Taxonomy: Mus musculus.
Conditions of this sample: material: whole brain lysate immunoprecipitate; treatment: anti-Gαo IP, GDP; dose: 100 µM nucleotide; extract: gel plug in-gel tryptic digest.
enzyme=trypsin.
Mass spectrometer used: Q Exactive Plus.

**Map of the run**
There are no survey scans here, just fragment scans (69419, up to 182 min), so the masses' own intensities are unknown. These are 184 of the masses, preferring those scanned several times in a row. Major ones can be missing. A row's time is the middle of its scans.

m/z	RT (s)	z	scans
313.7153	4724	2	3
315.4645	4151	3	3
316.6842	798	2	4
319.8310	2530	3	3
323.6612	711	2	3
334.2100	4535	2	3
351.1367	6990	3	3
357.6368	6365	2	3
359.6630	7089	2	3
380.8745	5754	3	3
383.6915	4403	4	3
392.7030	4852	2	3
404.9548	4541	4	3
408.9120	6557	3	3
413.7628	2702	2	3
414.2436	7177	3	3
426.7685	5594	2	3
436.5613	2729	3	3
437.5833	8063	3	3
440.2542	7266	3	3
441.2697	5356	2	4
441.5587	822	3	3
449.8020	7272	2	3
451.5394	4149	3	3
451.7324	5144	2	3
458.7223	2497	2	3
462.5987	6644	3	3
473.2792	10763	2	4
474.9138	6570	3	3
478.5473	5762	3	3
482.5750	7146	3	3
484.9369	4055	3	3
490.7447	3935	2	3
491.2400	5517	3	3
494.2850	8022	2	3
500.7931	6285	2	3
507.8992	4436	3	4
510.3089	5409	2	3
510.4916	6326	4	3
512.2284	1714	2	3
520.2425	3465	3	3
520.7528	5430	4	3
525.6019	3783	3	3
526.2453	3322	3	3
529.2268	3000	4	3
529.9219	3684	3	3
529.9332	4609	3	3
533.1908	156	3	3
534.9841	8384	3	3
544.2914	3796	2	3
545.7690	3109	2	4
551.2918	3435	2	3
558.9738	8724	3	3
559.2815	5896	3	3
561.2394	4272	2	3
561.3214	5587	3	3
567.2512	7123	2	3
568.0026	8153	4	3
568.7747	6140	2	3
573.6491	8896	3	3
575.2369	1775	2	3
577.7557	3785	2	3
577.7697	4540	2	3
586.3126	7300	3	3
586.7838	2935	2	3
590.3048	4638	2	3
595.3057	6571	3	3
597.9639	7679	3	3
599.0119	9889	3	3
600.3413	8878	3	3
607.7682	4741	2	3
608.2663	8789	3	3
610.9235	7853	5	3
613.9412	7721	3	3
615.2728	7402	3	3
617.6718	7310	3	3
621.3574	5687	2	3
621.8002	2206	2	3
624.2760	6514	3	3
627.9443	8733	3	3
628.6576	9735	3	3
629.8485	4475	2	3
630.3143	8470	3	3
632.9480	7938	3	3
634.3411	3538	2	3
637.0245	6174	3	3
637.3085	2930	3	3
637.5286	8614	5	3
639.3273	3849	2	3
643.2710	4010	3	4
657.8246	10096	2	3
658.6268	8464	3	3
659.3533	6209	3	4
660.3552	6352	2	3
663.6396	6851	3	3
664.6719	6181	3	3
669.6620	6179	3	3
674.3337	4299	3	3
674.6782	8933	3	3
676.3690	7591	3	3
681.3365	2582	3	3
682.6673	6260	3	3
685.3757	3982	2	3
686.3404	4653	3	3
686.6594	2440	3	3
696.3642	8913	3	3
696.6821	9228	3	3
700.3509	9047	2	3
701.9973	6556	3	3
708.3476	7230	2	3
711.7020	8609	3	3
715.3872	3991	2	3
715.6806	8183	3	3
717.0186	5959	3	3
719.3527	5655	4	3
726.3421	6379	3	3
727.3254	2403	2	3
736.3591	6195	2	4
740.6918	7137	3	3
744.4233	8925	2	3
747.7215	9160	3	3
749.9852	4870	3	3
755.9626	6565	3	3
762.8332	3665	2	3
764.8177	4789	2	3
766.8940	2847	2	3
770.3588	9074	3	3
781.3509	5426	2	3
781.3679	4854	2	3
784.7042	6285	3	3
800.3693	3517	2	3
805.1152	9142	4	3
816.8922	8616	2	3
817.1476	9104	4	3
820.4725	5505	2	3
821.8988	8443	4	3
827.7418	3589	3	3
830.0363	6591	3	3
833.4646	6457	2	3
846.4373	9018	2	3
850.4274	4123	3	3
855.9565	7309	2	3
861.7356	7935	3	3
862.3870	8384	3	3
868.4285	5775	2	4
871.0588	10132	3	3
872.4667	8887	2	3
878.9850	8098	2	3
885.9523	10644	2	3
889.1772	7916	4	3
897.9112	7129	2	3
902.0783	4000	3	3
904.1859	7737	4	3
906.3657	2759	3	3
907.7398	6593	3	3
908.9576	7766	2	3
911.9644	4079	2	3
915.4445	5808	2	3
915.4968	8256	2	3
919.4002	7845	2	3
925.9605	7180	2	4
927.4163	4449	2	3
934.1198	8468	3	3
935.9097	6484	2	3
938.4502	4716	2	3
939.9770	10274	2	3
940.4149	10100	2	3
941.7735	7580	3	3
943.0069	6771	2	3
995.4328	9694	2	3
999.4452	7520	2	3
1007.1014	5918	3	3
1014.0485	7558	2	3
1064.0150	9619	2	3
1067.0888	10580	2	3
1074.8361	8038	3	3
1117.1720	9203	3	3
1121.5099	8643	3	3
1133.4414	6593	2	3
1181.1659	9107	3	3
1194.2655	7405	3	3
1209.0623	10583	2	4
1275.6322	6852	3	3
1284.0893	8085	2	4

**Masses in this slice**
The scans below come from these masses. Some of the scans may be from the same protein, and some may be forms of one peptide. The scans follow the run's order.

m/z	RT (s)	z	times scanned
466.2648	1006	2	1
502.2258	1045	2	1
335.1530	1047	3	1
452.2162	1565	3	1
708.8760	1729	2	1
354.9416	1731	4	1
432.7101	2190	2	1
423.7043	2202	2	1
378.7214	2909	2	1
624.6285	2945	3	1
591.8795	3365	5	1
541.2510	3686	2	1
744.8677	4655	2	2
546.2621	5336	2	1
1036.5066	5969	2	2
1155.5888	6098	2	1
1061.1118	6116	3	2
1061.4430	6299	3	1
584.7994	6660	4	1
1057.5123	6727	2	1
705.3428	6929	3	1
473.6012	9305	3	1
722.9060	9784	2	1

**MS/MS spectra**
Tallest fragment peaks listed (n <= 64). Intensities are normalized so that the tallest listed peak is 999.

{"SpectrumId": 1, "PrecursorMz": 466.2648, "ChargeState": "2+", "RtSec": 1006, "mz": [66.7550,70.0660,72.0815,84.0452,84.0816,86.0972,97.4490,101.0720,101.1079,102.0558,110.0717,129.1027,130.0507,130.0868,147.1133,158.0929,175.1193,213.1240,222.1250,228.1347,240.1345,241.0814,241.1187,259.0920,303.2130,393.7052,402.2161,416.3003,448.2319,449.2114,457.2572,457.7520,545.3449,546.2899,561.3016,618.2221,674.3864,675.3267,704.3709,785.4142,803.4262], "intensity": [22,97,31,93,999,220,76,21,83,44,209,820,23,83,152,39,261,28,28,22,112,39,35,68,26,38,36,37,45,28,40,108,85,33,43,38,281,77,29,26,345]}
Interpretation: KEEELRK (prob. 0.95); else KEEEIRK (prob. 0.05)
From: Drebrin (Dbn1, Q9QXS6) (or a close relative)
Fragment matches (first sequence):
y1 147.1133
y2 303.2130
y3 416.3003
y4 545.3449
y5 674.3864
y6 803.4262
y6²⁺ 402.2161
b6 785.4142
y1-H2O 129.1027
y1-NH3 130.0868
y6-NH3²⁺ 393.7052
b2-H2O 240.1345
b2-NH3 241.1187
a1 101.1079
precursor-H2O²⁺ 457.2572
precursor-NH3²⁺ 457.7520
imm(E-H2O) 84.0452
imm(K-NH3) 84.0816
imm(L/I) 86.0972
imm(E) 102.0558

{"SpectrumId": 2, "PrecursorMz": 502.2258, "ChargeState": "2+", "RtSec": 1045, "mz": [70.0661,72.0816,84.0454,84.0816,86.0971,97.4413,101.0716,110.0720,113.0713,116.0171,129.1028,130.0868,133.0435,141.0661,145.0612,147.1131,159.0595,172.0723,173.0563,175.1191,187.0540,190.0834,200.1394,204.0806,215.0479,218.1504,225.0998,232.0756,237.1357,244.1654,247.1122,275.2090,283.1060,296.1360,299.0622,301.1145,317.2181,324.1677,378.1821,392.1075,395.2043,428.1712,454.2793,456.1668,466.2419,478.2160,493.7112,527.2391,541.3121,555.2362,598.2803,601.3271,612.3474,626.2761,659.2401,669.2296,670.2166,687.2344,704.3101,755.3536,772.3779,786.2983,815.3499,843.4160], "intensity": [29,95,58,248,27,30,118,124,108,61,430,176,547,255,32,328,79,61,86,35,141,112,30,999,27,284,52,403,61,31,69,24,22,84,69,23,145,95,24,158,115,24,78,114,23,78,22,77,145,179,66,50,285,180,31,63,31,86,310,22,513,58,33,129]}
Interpretation: C(+57.02)AC(+57.02)ASHVAK (prob. 0.99)
From: Drebrin (Dbn1, Q9QXS6)
Fragment matches:
y1 147.1131
y2 218.1504
y3 317.2181
y4 454.2793
y5 541.3121
y6 612.3474
y7 772.3779
y8 843.4160
b2 232.0756
b3 392.1075
b6 687.2344
b7 786.2983
y1-H2O 129.1028
y1-NH3 130.0868
y2-H2O 200.1394
y7-NH3 755.3536
y7-NH3²⁺ 378.1821
b6-H2O 669.2296
a1 133.0435
a2 204.0806
a6 659.2401
precursor-NH3²⁺ 493.7112
SH internal 225.0998
HV internal 237.1357
ASH internal 296.1360
SHV internal 324.1677
ASHV internal 395.2043
C(+57.02)ASH internal 456.1668
imm(V) 72.0816
imm(K-NH3) 84.0816
imm(H) 110.0720

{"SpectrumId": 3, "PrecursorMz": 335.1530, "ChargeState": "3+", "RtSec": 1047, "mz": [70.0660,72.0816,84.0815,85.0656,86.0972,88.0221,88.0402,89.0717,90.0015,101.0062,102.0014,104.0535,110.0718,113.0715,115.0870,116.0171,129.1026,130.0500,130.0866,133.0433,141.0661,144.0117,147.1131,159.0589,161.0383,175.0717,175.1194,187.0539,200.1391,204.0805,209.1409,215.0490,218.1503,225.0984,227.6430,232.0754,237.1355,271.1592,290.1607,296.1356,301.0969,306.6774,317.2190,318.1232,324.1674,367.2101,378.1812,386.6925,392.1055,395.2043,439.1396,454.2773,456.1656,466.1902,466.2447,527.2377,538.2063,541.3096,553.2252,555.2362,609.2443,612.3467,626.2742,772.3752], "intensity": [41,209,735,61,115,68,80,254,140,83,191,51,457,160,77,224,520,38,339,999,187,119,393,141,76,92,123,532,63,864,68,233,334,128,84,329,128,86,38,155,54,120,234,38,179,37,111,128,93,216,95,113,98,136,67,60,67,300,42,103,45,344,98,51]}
The same neutral mass as scan 2, at another charge and at about the same time. Recurring here: that scan's b3, y1, y2, y3, y4, y5, y6 and y7.
Interpretation: C(+57.02)AC(+57.02)ASHVAK (prob. 0.99)
From: Drebrin (Dbn1, Q9QXS6)
Fragment matches:
y1 147.1131
y2 218.1503
y3 317.2190
y4 454.2773
y4²⁺ 227.6430
y5 541.3096
y5²⁺ 271.1592
y6 612.3467
y6²⁺ 306.6774
y7 772.3752
y7²⁺ 386.6925
b2 232.0754
b3 392.1055
y1-H2O 129.1026
y1-NH3 130.0866
y2-H2O 200.1391
y7-NH3²⁺ 378.1812
a1 133.0433
a2 204.0805
HV-CO internal 209.1409
SH internal 225.0984
HV internal 237.1355
ASH internal 296.1356
SHV internal 324.1674
ASHV internal 395.2043
C(+57.02)ASH internal 456.1656
imm(V) 72.0816
imm(K-NH3) 84.0815
imm(H) 110.0718

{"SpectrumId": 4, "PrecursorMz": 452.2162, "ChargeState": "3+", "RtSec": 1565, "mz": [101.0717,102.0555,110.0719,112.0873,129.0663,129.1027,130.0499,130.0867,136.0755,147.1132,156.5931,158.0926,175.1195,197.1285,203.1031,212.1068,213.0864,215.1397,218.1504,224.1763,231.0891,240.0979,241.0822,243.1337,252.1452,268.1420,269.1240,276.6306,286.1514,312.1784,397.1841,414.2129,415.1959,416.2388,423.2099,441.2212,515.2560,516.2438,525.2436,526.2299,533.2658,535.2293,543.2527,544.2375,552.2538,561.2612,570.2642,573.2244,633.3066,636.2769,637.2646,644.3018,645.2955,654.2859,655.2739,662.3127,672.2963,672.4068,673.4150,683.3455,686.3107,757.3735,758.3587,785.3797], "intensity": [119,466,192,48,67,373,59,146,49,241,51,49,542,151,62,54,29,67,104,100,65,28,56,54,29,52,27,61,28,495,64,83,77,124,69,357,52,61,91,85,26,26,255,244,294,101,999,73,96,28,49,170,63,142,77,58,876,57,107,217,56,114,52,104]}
Interpretation: EREQQ(+0.98)IEEHR (prob. 0.70); else EREQ(+0.98)QIEEHR (prob. 0.20)
From: Drebrin (Dbn1, Q9QXS6)
Fragment matches (first sequence):
y1 175.1195
y2 312.1784
y2²⁺ 156.5931
y3 441.2212
y4 570.2642
y5 683.3455
b2 286.1514
b3 415.1959
b4 543.2527
b5 672.2963
b6 785.3797
y1-NH3 158.0926
y3-H2O 423.2099
y3-H2O²⁺ 212.1068
y4-H2O 552.2538
y4-H2O²⁺ 276.6306
b2-H2O 268.1420
b2-NH3 269.1240
b3-H2O 397.1841
b4-H2O 525.2436
b4-NH3 526.2299
b5-H2O 654.2859
b5-NH3 655.2739
a1 102.0555
a4 515.2560
a5 644.3018
Q(+0.98)I-CO internal 215.1397
Q(+0.98)I internal 243.1337
REQ internal 414.2129
imm(Q) 101.0717
imm(H) 110.0719
imm(R-NH3) 112.0873

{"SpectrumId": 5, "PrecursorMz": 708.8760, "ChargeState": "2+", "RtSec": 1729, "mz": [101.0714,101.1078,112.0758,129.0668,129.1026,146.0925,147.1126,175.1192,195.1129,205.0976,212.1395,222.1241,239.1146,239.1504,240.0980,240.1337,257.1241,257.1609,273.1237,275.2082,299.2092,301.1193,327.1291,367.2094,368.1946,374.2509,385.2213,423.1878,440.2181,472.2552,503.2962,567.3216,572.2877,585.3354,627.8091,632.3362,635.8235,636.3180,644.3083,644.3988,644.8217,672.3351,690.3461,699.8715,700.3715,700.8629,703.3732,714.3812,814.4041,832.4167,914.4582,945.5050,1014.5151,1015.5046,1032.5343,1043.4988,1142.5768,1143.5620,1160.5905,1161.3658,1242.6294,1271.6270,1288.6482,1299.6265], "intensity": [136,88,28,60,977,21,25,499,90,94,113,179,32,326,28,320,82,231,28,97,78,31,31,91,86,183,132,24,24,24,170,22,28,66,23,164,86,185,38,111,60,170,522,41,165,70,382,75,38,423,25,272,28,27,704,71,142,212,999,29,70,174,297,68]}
Interpretation: KQQSLEAEEAKR (prob. 0.99)
From: Drebrin (Dbn1, Q9QXS6)
Fragment matches:
y1 175.1192
y3 374.2509
y4 503.2962
y5 632.3362
y6 703.3732
y7 832.4167
y8 945.5050
y9 1032.5343
y10 1160.5905
y11 1288.6482
b2 257.1609
b3 385.2213
b4 472.2552
b5 585.3354
b6 714.3812
b8 914.4582
b9 1043.4988
b11 1242.6294
y7-H2O 814.4041
y9-H2O 1014.5151
y9-NH3 1015.5046
y10-H2O 1142.5768
y10-NH3 1143.5620
y10-NH3²⁺ 572.2877
y11-NH3 1271.6270
y11-H2O²⁺ 635.8235
y11-NH3²⁺ 636.3180
b2-H2O 239.1504
b2-NH3 240.1337
b3-H2O 367.2094
b3-NH3 368.1946
b5-H2O 567.3216
a1 101.1078
precursor-H2O²⁺ 699.8715
QQ internal 257.1241
imm(Q) 101.0714

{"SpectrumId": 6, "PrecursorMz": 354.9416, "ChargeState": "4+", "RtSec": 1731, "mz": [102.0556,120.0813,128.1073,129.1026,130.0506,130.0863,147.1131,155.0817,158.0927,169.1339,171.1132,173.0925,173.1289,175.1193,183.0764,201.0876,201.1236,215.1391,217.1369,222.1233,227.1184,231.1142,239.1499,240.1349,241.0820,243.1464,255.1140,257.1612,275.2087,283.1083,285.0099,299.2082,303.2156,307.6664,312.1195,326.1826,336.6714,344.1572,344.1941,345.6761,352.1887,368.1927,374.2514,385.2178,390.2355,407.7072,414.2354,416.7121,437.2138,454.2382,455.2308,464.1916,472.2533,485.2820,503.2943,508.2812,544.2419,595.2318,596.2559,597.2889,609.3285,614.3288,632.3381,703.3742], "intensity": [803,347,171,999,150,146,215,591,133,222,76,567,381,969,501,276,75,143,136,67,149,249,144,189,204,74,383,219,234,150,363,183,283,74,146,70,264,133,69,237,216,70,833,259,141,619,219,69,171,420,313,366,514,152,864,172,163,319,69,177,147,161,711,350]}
The same neutral mass as scan 5, in a different charge state and at about the same time. Recurring here: that scan's b2, b3, b4, y1, y3, y4, y5 and y6.
Interpretation: KQQSLEAEEAKR (prob. 0.99)
From: Drebrin (Dbn1, Q9QXS6)
Fragment matches:
y1 175.1193
y2 303.2156
y3 374.2514
y4 503.2943
y5 632.3381
y6 703.3742
y6²⁺ 352.1887
y7²⁺ 416.7121
b2 257.1612
b3 385.2178
b4 472.2533
y1-NH3 158.0927
y4-H2O 485.2820
y4-H2O²⁺ 243.1464
y5-H2O 614.3288
y5-H2O²⁺ 307.6664
y7-H2O²⁺ 407.7072
b2-H2O 239.1499
b2-NH3 240.1349
b3-NH3 368.1927
b4-H2O 454.2382
EA-CO internal 173.0925
SL-CO internal 173.1289
EA-H2O internal 183.0764
EA internal 201.0876
SL internal 201.1236
QQS internal 344.1572
imm(E) 102.0556

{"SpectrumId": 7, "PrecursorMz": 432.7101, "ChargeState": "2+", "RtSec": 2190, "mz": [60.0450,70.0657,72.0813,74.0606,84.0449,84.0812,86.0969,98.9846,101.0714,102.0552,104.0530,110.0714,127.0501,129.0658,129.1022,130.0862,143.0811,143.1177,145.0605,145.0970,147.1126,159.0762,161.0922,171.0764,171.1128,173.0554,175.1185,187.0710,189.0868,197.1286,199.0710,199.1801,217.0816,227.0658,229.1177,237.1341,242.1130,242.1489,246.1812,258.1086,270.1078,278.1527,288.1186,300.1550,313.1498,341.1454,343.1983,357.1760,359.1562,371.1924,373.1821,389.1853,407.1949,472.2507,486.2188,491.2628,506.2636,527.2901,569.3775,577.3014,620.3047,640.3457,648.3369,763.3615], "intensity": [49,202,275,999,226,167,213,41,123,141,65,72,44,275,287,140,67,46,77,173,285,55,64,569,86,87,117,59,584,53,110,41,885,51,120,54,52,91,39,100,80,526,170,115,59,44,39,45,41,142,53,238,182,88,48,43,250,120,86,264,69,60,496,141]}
Interpretation: TDAAVEMK (prob. 0.99)
From: Drebrin (Dbn1, Q9QXS6)
Fragment matches:
y1 147.1126
y2 278.1527
y3 407.1949
y4 506.2636
y5 577.3014
y6 648.3369
y7 763.3615
b2 217.0816
b3 288.1186
b4 359.1562
y1-H2O 129.1022
y1-NH3 130.0862
y3-H2O 389.1853
y7-H2O²⁺ 373.1821
b2-H2O 199.0710
b3-H2O 270.1078
b4-H2O 341.1454
a1 74.0606
a2 189.0868
AA internal 143.0811
AV-CO internal 143.1177
DA-CO internal 159.0762
AV internal 171.1128
DA internal 187.0710
VE internal 229.1177
AAV internal 242.1489
DAA internal 258.1086
AVE internal 300.1550
DAAV internal 357.1760
AAVE internal 371.1924
imm(V) 72.0813
imm(E-H2O) 84.0449
imm(K-NH3) 84.0812
imm(E) 102.0552
imm(M) 104.0530

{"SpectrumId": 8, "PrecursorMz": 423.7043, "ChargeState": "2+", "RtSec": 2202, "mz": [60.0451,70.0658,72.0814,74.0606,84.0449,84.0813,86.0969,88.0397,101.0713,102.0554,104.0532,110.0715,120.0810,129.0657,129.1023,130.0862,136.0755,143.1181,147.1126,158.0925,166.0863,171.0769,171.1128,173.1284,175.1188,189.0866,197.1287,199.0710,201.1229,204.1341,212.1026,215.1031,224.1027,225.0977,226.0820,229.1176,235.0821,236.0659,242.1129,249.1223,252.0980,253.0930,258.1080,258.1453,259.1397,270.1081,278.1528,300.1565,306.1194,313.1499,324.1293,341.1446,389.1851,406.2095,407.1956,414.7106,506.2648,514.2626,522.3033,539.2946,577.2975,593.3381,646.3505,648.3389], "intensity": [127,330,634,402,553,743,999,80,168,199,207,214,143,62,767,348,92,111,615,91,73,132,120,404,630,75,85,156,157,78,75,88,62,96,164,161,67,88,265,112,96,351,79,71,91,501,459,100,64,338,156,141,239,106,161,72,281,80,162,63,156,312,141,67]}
Relative to scan 7, the neutral mass is about 18.01 Da lighter. Recurring here: that scan's y1, y2, y3, y4, y5 and y6. Shifted by that mass: scan 7's b2 to 199.0710, b3 to 270.1081, b4 to 341.1446.
Interpretation: TD(-18.01)AAVEMK (prob. 0.65); else T(-18.01)DAAVEMK (prob. 0.25)
From: Drebrin (Dbn1, Q9QXS6)
Fragment matches (first sequence):
y1 147.1126
y2 278.1528
y3 407.1956
y4 506.2648
y5 577.2975
y6 648.3389
b2 199.0710
b3 270.1081
b4 341.1446
y1-H2O 129.1023
y1-NH3 130.0862
y3-H2O 389.1851
b3-H2O 252.0980
a1 74.0606
a2 171.0769
a3 242.1129
a4 313.1499
AVE internal 300.1565
imm(V) 72.0814
imm(E-H2O) 84.0449
imm(K-NH3) 84.0813
imm(E) 102.0554
imm(M) 104.0532

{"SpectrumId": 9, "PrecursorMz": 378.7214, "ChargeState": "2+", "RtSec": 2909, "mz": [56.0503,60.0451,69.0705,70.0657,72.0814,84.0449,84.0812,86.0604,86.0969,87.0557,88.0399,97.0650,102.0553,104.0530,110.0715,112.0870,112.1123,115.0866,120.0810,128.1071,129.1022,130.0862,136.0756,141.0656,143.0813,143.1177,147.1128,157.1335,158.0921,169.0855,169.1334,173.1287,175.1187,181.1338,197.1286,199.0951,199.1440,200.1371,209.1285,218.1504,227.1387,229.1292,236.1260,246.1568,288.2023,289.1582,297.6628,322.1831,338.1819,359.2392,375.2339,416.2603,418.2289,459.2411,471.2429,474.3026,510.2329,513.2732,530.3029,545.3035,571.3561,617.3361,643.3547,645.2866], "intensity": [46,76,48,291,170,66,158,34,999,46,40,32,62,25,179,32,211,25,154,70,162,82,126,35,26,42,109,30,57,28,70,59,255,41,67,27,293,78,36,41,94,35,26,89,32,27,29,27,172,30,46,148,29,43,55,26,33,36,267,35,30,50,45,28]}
Interpretation: (+26.02)-LSNGLAR (prob. 0.85)
From: Drebrin (Dbn1, Q9QXS6)
Fragment matches:
y1 175.1187
y2 246.1568
y3 359.2392
y4 416.2603
y5 530.3029
y6 617.3361
b2 227.1387
y1-NH3 158.0921
y2-NH3 229.1292
y5-NH3 513.2732
b2-H2O 209.1285
a1 112.1123
a2 199.1440
imm(S) 60.0451
imm(L/I) 86.0969
imm(N) 87.0557
imm(R-NH3) 112.0870

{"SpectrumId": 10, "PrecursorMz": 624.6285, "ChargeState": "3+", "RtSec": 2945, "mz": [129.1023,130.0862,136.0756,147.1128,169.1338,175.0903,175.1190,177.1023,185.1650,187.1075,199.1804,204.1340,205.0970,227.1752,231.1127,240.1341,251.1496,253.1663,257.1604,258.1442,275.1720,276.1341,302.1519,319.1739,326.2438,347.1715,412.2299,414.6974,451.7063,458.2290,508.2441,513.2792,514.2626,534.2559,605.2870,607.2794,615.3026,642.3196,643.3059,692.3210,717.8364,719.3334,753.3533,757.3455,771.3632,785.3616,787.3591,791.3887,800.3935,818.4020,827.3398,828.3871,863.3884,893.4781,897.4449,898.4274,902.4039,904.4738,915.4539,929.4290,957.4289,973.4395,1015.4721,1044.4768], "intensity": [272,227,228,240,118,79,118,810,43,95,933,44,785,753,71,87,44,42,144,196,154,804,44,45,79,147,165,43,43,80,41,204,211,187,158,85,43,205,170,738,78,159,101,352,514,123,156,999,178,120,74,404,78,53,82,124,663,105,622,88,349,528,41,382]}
Interpretation: unidentified

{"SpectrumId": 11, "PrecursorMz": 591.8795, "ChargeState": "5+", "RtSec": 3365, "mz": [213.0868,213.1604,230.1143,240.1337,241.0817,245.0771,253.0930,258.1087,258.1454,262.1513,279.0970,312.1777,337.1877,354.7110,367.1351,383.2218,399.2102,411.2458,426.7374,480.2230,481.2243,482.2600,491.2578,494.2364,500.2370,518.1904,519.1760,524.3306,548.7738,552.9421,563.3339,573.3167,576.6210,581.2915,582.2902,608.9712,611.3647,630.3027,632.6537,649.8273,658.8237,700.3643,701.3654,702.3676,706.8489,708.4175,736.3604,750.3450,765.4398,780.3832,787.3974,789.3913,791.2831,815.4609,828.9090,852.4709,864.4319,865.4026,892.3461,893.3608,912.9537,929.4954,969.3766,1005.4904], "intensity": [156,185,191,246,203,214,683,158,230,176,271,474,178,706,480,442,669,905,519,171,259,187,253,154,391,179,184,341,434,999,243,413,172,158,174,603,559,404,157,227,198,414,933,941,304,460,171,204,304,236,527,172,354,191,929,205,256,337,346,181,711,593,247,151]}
Interpretation: VASASGGSC(+57.02)DAPAPAPFNHRPGSHLDSHR (prob. 0.90)
From: a variant or close relative of Drebrin (Dbn1, Q9QXS6)
Fragment matches:
y2 312.1777
y3 399.2102
y9 1005.4904
y11²⁺ 649.8273
y12²⁺ 706.8489
y13²⁺ 780.3832
y14²⁺ 828.9090
y14³⁺ 552.9421
y15²⁺ 864.4319
y15³⁺ 576.6210
y16²⁺ 912.9537
y16³⁺ 608.9712
y17³⁺ 632.6537
b3 258.1454
b10 892.3461
y9-H2O²⁺ 494.2364
b3-H2O 240.1337
ASA internal 230.1143
APAP internal 337.1877

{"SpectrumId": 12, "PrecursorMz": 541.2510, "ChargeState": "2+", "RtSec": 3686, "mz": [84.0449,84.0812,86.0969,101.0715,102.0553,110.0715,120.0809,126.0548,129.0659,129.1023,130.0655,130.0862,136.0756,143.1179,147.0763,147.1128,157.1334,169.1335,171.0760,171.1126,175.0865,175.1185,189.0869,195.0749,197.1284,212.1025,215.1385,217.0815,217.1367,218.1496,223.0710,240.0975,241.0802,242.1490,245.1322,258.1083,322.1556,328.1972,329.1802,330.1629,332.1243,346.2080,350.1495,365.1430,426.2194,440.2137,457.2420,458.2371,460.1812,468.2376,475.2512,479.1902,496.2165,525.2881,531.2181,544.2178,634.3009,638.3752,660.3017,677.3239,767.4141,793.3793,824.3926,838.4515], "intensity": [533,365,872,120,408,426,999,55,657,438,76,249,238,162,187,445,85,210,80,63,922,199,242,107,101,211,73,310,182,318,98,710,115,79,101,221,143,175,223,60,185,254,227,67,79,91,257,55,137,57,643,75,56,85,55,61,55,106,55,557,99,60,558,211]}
Interpretation: EQFW(+15.99)EQAK (prob. 0.90)
From: Drebrin (Dbn1, Q9QXS6)
Fragment matches:
y1 147.1128
y2 218.1496
y3 346.2080
y4 475.2512
y5 677.3239
y6 824.3926
b2 258.1083
y1-H2O 129.1023
y1-NH3 130.0862
y3-H2O 328.1972
y3-NH3 329.1802
y4-H2O 457.2420
y5-NH3 660.3017
y5-H2O²⁺ 330.1629
b2-H2O 240.0975
b2-NH3 241.0802
a1 102.0553
W(+15.99)EQ internal 460.1812
FW(+15.99)E internal 479.1902
W(+15.99)EQA internal 531.2181
imm(E-H2O) 84.0449
imm(K-NH3) 84.0812
imm(Q) 101.0715
imm(F) 120.0809

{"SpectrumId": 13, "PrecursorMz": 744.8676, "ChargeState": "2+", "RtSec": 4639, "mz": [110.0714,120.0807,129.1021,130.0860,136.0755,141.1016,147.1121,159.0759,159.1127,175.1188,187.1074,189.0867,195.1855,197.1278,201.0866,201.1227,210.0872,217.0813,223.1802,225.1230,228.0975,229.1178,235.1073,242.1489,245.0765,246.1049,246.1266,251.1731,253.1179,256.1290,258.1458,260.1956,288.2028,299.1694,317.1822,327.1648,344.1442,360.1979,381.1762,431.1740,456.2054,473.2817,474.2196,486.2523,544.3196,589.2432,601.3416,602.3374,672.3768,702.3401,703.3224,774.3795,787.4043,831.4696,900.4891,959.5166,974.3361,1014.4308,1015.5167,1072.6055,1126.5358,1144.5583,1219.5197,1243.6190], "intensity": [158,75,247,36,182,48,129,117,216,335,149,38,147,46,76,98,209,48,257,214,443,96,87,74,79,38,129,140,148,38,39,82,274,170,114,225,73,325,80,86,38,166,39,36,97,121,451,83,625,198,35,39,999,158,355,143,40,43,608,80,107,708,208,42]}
Interpretation: ASSVEDIDAGAIGQR (prob. 0.99)
From: Drebrin (Dbn1, Q9QXS6)
Fragment matches:
y1 175.1188
y3 360.1979
y4 473.2817
y5 544.3196
y6 601.3416
y7 672.3768
y8 787.4043
y9 900.4891
y10 1015.5167
y11 1144.5583
y12 1243.6190
b2 159.0759
b3 246.1049
b5 474.2196
b6 589.2432
b3-H2O 228.0975
b4-H2O 327.1648
b5-H2O 456.2054
SV-CO internal 159.1127
SV internal 187.1074
VE-CO internal 201.1227
ED-CO internal 217.0813
VE internal 229.1178
GAI internal 242.1489
ED internal 245.0765
IGQ internal 299.1694
VED internal 344.1442
SVED internal 431.1740

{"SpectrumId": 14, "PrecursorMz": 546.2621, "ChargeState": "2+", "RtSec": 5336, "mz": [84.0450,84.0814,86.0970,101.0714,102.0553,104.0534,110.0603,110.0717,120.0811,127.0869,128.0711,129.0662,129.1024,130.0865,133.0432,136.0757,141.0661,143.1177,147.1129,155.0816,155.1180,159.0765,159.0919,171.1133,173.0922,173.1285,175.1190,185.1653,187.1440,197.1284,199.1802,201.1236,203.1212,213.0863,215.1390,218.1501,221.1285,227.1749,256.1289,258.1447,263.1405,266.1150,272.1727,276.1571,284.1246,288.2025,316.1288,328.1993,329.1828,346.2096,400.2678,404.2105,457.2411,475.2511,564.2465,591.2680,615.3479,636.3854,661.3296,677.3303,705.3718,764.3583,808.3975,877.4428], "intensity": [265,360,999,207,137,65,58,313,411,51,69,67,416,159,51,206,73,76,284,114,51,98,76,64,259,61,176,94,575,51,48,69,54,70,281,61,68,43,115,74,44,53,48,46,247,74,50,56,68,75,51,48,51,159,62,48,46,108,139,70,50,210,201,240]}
Against scan 12, the neutral mass is about 10.02 Da heavier. Shared peaks include that scan's y1, y2, y3 and y4.
Interpretation: (+26.02)-EQFWEQAK (prob. 0.85)
From: Drebrin (Dbn1, Q9QXS6)
Fragment matches:
y1 147.1129
y2 218.1501
y3 346.2096
y4 475.2511
y5 661.3296
y6 808.3975
b2 284.1246
y1-H2O 129.1024
y1-NH3 130.0865
y2-NH3 201.1236
y3-H2O 328.1993
y3-NH3 329.1828
y4-H2O 457.2411
b2-H2O 266.1150
a1 128.0711
a2 256.1289
imm(E-H2O) 84.0450
imm(K-NH3) 84.0814
imm(Q) 101.0714
imm(E) 102.0553
imm(F) 120.0811
imm(W) 159.0919

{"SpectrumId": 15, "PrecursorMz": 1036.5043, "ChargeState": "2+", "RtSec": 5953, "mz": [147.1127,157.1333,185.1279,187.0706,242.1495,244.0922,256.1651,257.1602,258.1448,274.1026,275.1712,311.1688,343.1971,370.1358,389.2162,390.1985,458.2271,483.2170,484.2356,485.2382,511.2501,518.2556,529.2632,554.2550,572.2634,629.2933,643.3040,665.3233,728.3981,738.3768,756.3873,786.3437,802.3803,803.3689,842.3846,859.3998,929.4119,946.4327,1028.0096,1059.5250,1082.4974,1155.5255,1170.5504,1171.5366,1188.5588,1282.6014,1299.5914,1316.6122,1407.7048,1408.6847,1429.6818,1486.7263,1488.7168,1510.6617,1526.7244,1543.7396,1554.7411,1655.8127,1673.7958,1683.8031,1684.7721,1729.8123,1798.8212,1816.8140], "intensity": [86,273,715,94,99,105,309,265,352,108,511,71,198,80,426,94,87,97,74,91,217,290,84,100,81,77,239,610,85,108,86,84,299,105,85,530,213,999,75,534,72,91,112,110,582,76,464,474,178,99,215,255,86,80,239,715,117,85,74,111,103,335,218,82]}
Interpretation: LAASGEGGLQELSGHFENQK (prob. 0.99)
From: Drebrin (Dbn1, Q9QXS6)
Fragment matches:
y1 147.1127
y2 275.1712
y3 389.2162
y4 518.2556
y5 665.3233
y6 802.3803
y7 859.3998
y8 946.4327
y9 1059.5250
y10 1188.5588
y11 1316.6122
y12 1429.6818
y13 1486.7263
y14 1543.7396
y16 1729.8123
y17 1816.8140
b2 185.1279
b3 256.1651
b4 343.1971
b6 529.2632
b8 643.3040
b9 756.3873
b15 1407.7048
b16 1554.7411
b17 1683.8031
y2-H2O 257.1602
y2-NH3 258.1448
y7-NH3 842.3846
y8-NH3 929.4119
y10-H2O 1170.5504
y10-NH3 1171.5366
y11-NH3 1299.5914
y14-NH3 1526.7244
y17-H2O 1798.8212
b6-H2O 511.2501
b9-H2O 738.3768
a2 157.1333
precursor-NH3²⁺ 1028.0096
GE internal 187.0706
LQ internal 242.1495
EN internal 244.0922
SGE internal 274.1026
QELS internal 458.2271

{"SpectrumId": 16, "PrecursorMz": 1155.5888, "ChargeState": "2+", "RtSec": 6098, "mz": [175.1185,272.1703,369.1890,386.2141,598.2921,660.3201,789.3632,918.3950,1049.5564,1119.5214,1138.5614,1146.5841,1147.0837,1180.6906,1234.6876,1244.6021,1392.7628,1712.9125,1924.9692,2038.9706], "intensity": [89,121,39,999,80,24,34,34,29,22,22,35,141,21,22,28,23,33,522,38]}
Interpretation: KSESEVEEAAAIIAQRPDNPR (prob. 0.90)
From: Drebrin (Dbn1, Q9QXS6)
Fragment matches:
y1 175.1185
y2 272.1703
y3 386.2141
y5 598.2921
y13 1392.7628
b6 660.3201
b7 789.3632
b8 918.3950
b12 1244.6021
b16 1712.9125
b18 1924.9692
b19 2038.9706
y3-NH3 369.1890
y9-NH3 1049.5564
precursor-H2O²⁺ 1146.5841
precursor-NH3²⁺ 1147.0837

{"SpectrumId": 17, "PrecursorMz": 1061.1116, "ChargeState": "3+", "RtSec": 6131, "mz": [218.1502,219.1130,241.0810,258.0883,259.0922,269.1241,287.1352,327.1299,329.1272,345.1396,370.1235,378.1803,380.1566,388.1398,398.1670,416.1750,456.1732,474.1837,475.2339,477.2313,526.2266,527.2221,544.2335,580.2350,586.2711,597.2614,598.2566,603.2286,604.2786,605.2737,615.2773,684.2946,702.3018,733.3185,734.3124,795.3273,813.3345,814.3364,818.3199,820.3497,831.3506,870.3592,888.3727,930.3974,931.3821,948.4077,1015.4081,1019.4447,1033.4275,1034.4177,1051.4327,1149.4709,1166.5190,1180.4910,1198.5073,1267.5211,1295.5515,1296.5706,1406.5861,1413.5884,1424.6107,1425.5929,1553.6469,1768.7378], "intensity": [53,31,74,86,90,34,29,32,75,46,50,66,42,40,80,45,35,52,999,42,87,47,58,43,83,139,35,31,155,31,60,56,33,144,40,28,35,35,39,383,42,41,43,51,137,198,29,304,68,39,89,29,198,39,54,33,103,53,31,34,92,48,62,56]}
Interpretation: EGTQQASEGYFSQSQEEEFAQSEEPC(+57.02)AK (prob. 0.99)
From: a variant or close relative of Drebrin (Dbn1, Q9QXS6)
Fragment matches:
y2 218.1502
y3 378.1803
y4 475.2339
y5 604.2786
y6 733.3185
y7 820.3497
y8 948.4077
y9 1019.4447
y10 1166.5190
y11 1295.5515
y12 1424.6107
y13 1553.6469
y15 1768.7378
b4 416.1750
b5 544.2335
b6 615.2773
b7 702.3018
b8 831.3506
b9 888.3727
b10 1051.4327
b11 1198.5073
b13 1413.5884
y5-H2O 586.2711
y8-H2O 930.3974
y8-NH3 931.3821
y10-NH3 1149.4709
y12-H2O 1406.5861
b4-H2O 398.1670
b5-H2O 526.2266
b6-H2O 597.2614
b6-NH3 598.2566
b7-H2O 684.2946
b8-H2O 813.3345
b8-NH3 814.3364
b9-H2O 870.3592
b10-H2O 1033.4275
b10-NH3 1034.4177
b11-H2O 1180.4910
b12-H2O 1267.5211
FA internal 219.1130
EE-H2O internal 241.0810
EE internal 259.0922
GTQ-H2O internal 269.1241
GTQ internal 287.1352
SQE-H2O internal 327.1299
PC(+57.02)A internal 329.1272
SQE internal 345.1396
SQEE internal 474.1837

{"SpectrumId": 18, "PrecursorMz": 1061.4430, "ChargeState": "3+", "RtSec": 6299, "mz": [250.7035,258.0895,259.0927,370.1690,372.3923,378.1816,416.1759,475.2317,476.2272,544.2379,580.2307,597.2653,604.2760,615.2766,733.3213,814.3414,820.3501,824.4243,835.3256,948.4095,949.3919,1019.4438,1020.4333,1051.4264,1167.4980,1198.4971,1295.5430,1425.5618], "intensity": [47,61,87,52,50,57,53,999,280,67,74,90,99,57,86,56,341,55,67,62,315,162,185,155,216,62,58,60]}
Compared with scan 17, the neutral mass is about 0.99 Da heavier. The peaks in common include that scan's b6, b10, b11, y3, y4, y5, y6 and y7. Shifted by that mass: scan 17's y8 to 949.3919, y9 to 1020.4333, y10 to 1167.4980.
Interpretation: EGTQQASEGYFSQSQEEEFAQ(+0.98)SEEPC(+57.02)AK (prob. 0.60); else EGTQQASEGYFSQSQEEEFAQSEEPC(+57.02)AK with an M+1 precursor (prob. 0.35)
From: a variant or close relative of Drebrin (Dbn1, Q9QXS6)
Fragment matches (first sequence):
y3 378.1816
y4 475.2317
y5 604.2760
y6 733.3213
y7 820.3501
y8 949.3919
y9 1020.4333
y10 1167.4980
y12 1425.5618
b4 416.1759
b5 544.2379
b6 615.2766
b10 1051.4264
b11 1198.4971
b6-H2O 597.2653
PC(+57.02) internal 258.0895
EE internal 259.0927

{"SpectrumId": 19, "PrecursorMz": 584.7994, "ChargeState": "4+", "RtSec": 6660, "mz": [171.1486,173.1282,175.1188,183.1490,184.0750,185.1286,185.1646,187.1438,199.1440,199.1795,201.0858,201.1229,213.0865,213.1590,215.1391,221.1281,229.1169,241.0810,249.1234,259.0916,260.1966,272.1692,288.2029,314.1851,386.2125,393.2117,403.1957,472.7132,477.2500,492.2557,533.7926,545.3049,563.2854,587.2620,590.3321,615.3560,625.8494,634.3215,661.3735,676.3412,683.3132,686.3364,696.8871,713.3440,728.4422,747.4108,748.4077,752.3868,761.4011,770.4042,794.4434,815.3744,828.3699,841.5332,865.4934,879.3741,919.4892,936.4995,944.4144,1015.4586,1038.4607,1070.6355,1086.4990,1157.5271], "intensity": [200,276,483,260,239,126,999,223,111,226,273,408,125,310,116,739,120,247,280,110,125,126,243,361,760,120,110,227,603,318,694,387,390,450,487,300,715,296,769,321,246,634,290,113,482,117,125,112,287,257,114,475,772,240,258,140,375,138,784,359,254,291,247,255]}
Interpretation: no reliable match

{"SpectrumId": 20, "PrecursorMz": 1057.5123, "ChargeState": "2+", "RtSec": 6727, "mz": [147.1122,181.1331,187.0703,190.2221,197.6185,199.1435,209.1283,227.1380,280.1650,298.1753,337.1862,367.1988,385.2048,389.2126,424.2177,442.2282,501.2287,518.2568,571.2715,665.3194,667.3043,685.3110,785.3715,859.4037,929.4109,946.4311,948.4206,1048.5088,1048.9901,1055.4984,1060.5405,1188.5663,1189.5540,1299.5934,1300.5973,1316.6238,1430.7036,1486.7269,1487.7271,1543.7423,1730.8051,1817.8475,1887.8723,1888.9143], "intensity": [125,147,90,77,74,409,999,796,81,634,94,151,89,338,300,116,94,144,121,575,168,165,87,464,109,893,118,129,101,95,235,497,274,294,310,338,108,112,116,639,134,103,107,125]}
Compared with scan 15, this peptide measures about 42.02 Da heavier. Shared peaks include scan 15's y4, y5, y7, y8, y10, y11, y13 and y14. Moved by the same mass: that scan's b2 to 227.1380, b3 to 298.1753, b4 to 385.2048, b6 to 571.2715, b8 to 685.3110.
Interpretation: (+42.01)-LAASGEGGLQELSGHFENQK (prob. 0.85)
From: Drebrin (Dbn1, Q9QXS6)
Fragment matches:
y1 147.1122
y3 389.2126
y4 518.2568
y5 665.3194
y7 859.4037
y8 946.4311
y10 1188.5663
y11 1316.6238
y13 1486.7269
y14 1543.7423
y18 1887.8723
b2 227.1380
b3 298.1753
b4 385.2048
b5 442.2282
b6 571.2715
b8 685.3110
b11 1055.4984
y4-NH3 501.2287
y8-NH3 929.4109
y11-NH3 1299.5934
b2-H2O 209.1283
b3-H2O 280.1650
b4-H2O 367.1988
b5-H2O 424.2177
b8-H2O 667.3043
a2 199.1435
precursor-H2O²⁺ 1048.5088
precursor-NH3²⁺ 1048.9901
GE internal 187.0703
y11-NH3+i 1300.5973
y13+i 1487.7271

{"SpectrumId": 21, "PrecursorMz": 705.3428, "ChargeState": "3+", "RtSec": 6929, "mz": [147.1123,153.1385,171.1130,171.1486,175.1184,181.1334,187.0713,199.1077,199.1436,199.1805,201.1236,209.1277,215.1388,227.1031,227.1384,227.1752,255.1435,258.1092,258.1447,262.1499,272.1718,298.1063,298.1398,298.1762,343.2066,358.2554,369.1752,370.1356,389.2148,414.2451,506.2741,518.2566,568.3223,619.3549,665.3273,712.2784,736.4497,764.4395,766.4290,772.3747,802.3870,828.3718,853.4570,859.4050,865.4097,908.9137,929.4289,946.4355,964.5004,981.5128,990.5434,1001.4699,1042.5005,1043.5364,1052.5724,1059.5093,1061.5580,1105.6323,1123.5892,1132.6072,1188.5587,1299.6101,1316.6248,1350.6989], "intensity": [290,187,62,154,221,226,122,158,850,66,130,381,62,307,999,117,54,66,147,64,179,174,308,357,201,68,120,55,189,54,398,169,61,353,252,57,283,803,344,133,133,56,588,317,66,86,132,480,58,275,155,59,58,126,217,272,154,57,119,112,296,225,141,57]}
Same neutral mass as scan 20, at another charge, but 3 min later. The peaks in common include scan 20's y1, y3, y4, y5, y7, y8, y10 and y11.
Interpretation: (+42.01)-LAASGEGGLQELSGHFENQK (prob. 0.85)
From: Drebrin (Dbn1, Q9QXS6)
Fragment matches:
y1 147.1123
y3 389.2148
y4 518.2566
y5 665.3273
y6 802.3870
y7 859.4050
y8 946.4355
y9 1059.5093
y10 1188.5587
y11 1316.6248
y14²⁺ 772.3747
y16²⁺ 865.4097
y17²⁺ 908.9137
b2 227.1384
b3 298.1762
y2-NH3 258.1447
y9-NH3 1042.5005
y11-NH3 1299.6101
b2-H2O 209.1277
a2 199.1436
GL internal 171.1130
GE internal 187.0713
LS internal 201.1236
QE internal 258.1092

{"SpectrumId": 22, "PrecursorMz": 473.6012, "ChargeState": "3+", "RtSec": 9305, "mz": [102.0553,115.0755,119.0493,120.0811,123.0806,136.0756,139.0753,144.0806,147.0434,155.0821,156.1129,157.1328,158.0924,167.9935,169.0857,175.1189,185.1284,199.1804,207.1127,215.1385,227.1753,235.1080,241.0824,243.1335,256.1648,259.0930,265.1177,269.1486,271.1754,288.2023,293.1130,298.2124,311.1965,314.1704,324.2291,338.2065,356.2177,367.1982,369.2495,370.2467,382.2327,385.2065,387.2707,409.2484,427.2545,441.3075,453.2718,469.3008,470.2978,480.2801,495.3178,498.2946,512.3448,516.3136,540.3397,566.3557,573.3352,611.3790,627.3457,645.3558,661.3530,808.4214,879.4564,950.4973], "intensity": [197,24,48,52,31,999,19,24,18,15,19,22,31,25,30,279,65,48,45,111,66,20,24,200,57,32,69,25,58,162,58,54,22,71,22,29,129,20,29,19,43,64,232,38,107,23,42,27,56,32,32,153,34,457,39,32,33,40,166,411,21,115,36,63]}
Interpretation: LELLAAYEEVIR (prob. 0.99)
From: Drebrin (Dbn1, Q9QXS6)
Fragment matches:
y1 175.1189
y2 288.2023
y3 387.2707
y4 516.3136
y5 645.3558
y6 808.4214
y7 879.4564
y8 950.4973
b2 243.1335
b3 356.2177
b4 469.3008
b5 540.3397
b6 611.3790
y1-NH3 158.0924
y2-NH3 271.1754
y3-NH3 370.2467
y5-H2O 627.3457
b3-H2O 338.2065
a2 215.1385
a4 441.3075
a5 512.3448
LA-CO internal 157.1328
LA internal 185.1284
LL-CO internal 199.1804
AY-CO internal 207.1127
LL internal 227.1753
AY internal 235.1080
EE-H2O internal 241.0824
LAA internal 256.1648
EE internal 259.0930
YE-CO internal 265.1177
YE internal 293.1130
LLA internal 298.2124
LLAA internal 369.2495
ELLA internal 427.2545
imm(E) 102.0553
imm(Y) 136.0756

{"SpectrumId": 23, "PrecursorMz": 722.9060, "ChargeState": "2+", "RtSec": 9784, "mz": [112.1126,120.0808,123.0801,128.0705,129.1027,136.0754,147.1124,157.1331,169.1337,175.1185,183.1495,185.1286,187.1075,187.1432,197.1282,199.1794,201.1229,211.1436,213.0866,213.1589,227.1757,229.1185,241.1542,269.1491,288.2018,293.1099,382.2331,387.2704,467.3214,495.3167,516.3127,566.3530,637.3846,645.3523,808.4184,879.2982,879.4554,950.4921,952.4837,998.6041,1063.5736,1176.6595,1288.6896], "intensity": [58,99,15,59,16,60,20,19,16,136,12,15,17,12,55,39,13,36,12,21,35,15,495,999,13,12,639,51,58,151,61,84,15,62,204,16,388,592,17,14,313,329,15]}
Against scan 22, this peptide measures about 26.02 Da heavier. The peaks in common include scan 22's y1, y2, y3, y4, y5, y6, y7 and y8. Shifted by that mass: scan 22's b2 to 269.1491, b3 to 382.2331, b4 to 495.3167, b5 to 566.3530, b6 to 637.3846.
Interpretation: (+26.02)-LELLAAYEEVIR (prob. 0.85)
From: Drebrin (Dbn1, Q9QXS6)
Fragment matches:
y1 175.1185
y2 288.2018
y3 387.2704
y4 516.3127
y5 645.3523
y6 808.4184
y7 879.4554
y8 950.4921
y9 1063.5736
y10 1176.6595
b2 269.1491
b3 382.2331
b4 495.3167
b5 566.3530
b6 637.3846
a1 112.1126
a2 241.1542
a4 467.3214
LA-CO internal 157.1331
LA internal 185.1286
LL-CO internal 199.1794
EV-CO internal 201.1229
VI internal 213.1589
LL internal 227.1757
EV internal 229.1185
YE internal 293.1099
imm(Y) 136.0754

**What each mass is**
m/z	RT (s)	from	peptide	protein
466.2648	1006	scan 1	KEEELRK	Dbn1 (or a close relative)
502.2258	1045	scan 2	C(+57.02)AC(+57.02)ASHVAK	Dbn1
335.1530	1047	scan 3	C(+57.02)AC(+57.02)ASHVAK	Dbn1
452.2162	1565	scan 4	EREQQ(+0.98)IEEHR (site uncertain)	Dbn1
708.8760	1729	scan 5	KQQSLEAEEAKR	Dbn1
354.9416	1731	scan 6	KQQSLEAEEAKR	Dbn1
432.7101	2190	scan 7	TDAAVEMK	Dbn1
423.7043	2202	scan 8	TD(-18.01)AAVEMK (site uncertain)	Dbn1
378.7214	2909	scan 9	(+26.02)-LSNGLAR	Dbn1
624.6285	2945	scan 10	no label	-
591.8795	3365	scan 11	VASASGGSC(+57.02)DAPAPAPFNHRPGSHLDSHR	a variant or close relative of Dbn1
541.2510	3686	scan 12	EQFW(+15.99)EQAK	Dbn1
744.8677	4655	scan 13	ASSVEDIDAGAIGQR	Dbn1
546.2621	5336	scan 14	(+26.02)-EQFWEQAK	Dbn1
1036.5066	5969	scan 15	LAASGEGGLQELSGHFENQK	Dbn1
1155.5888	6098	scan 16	KSESEVEEAAAIIAQRPDNPR	Dbn1
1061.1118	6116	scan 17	EGTQQASEGYFSQSQEEEFAQSEEPC(+57.02)AK	a variant or close relative of Dbn1
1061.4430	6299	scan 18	EGTQQASEGYFSQSQEEEFAQ(+0.98)SEEPC(+57.02)AK (uncertain)	a variant or close relative of Dbn1
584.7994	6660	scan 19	no label	-
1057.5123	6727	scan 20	(+42.01)-LAASGEGGLQELSGHFENQK	Dbn1
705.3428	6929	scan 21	(+42.01)-LAASGEGGLQELSGHFENQK	Dbn1
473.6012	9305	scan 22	LELLAAYEEVIR	Dbn1
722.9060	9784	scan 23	(+26.02)-LELLAAYEEVIR	Dbn1

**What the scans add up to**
- Scans 1, 2, 3, 4, 5, 6, 7, 8, 9, 11, 12, 13, 14, 15, 16, 17, 18, 20, 21, 22 and 23: 13 peptides of Drebrin (Dbn1, Q9QXS6) or of its close relatives.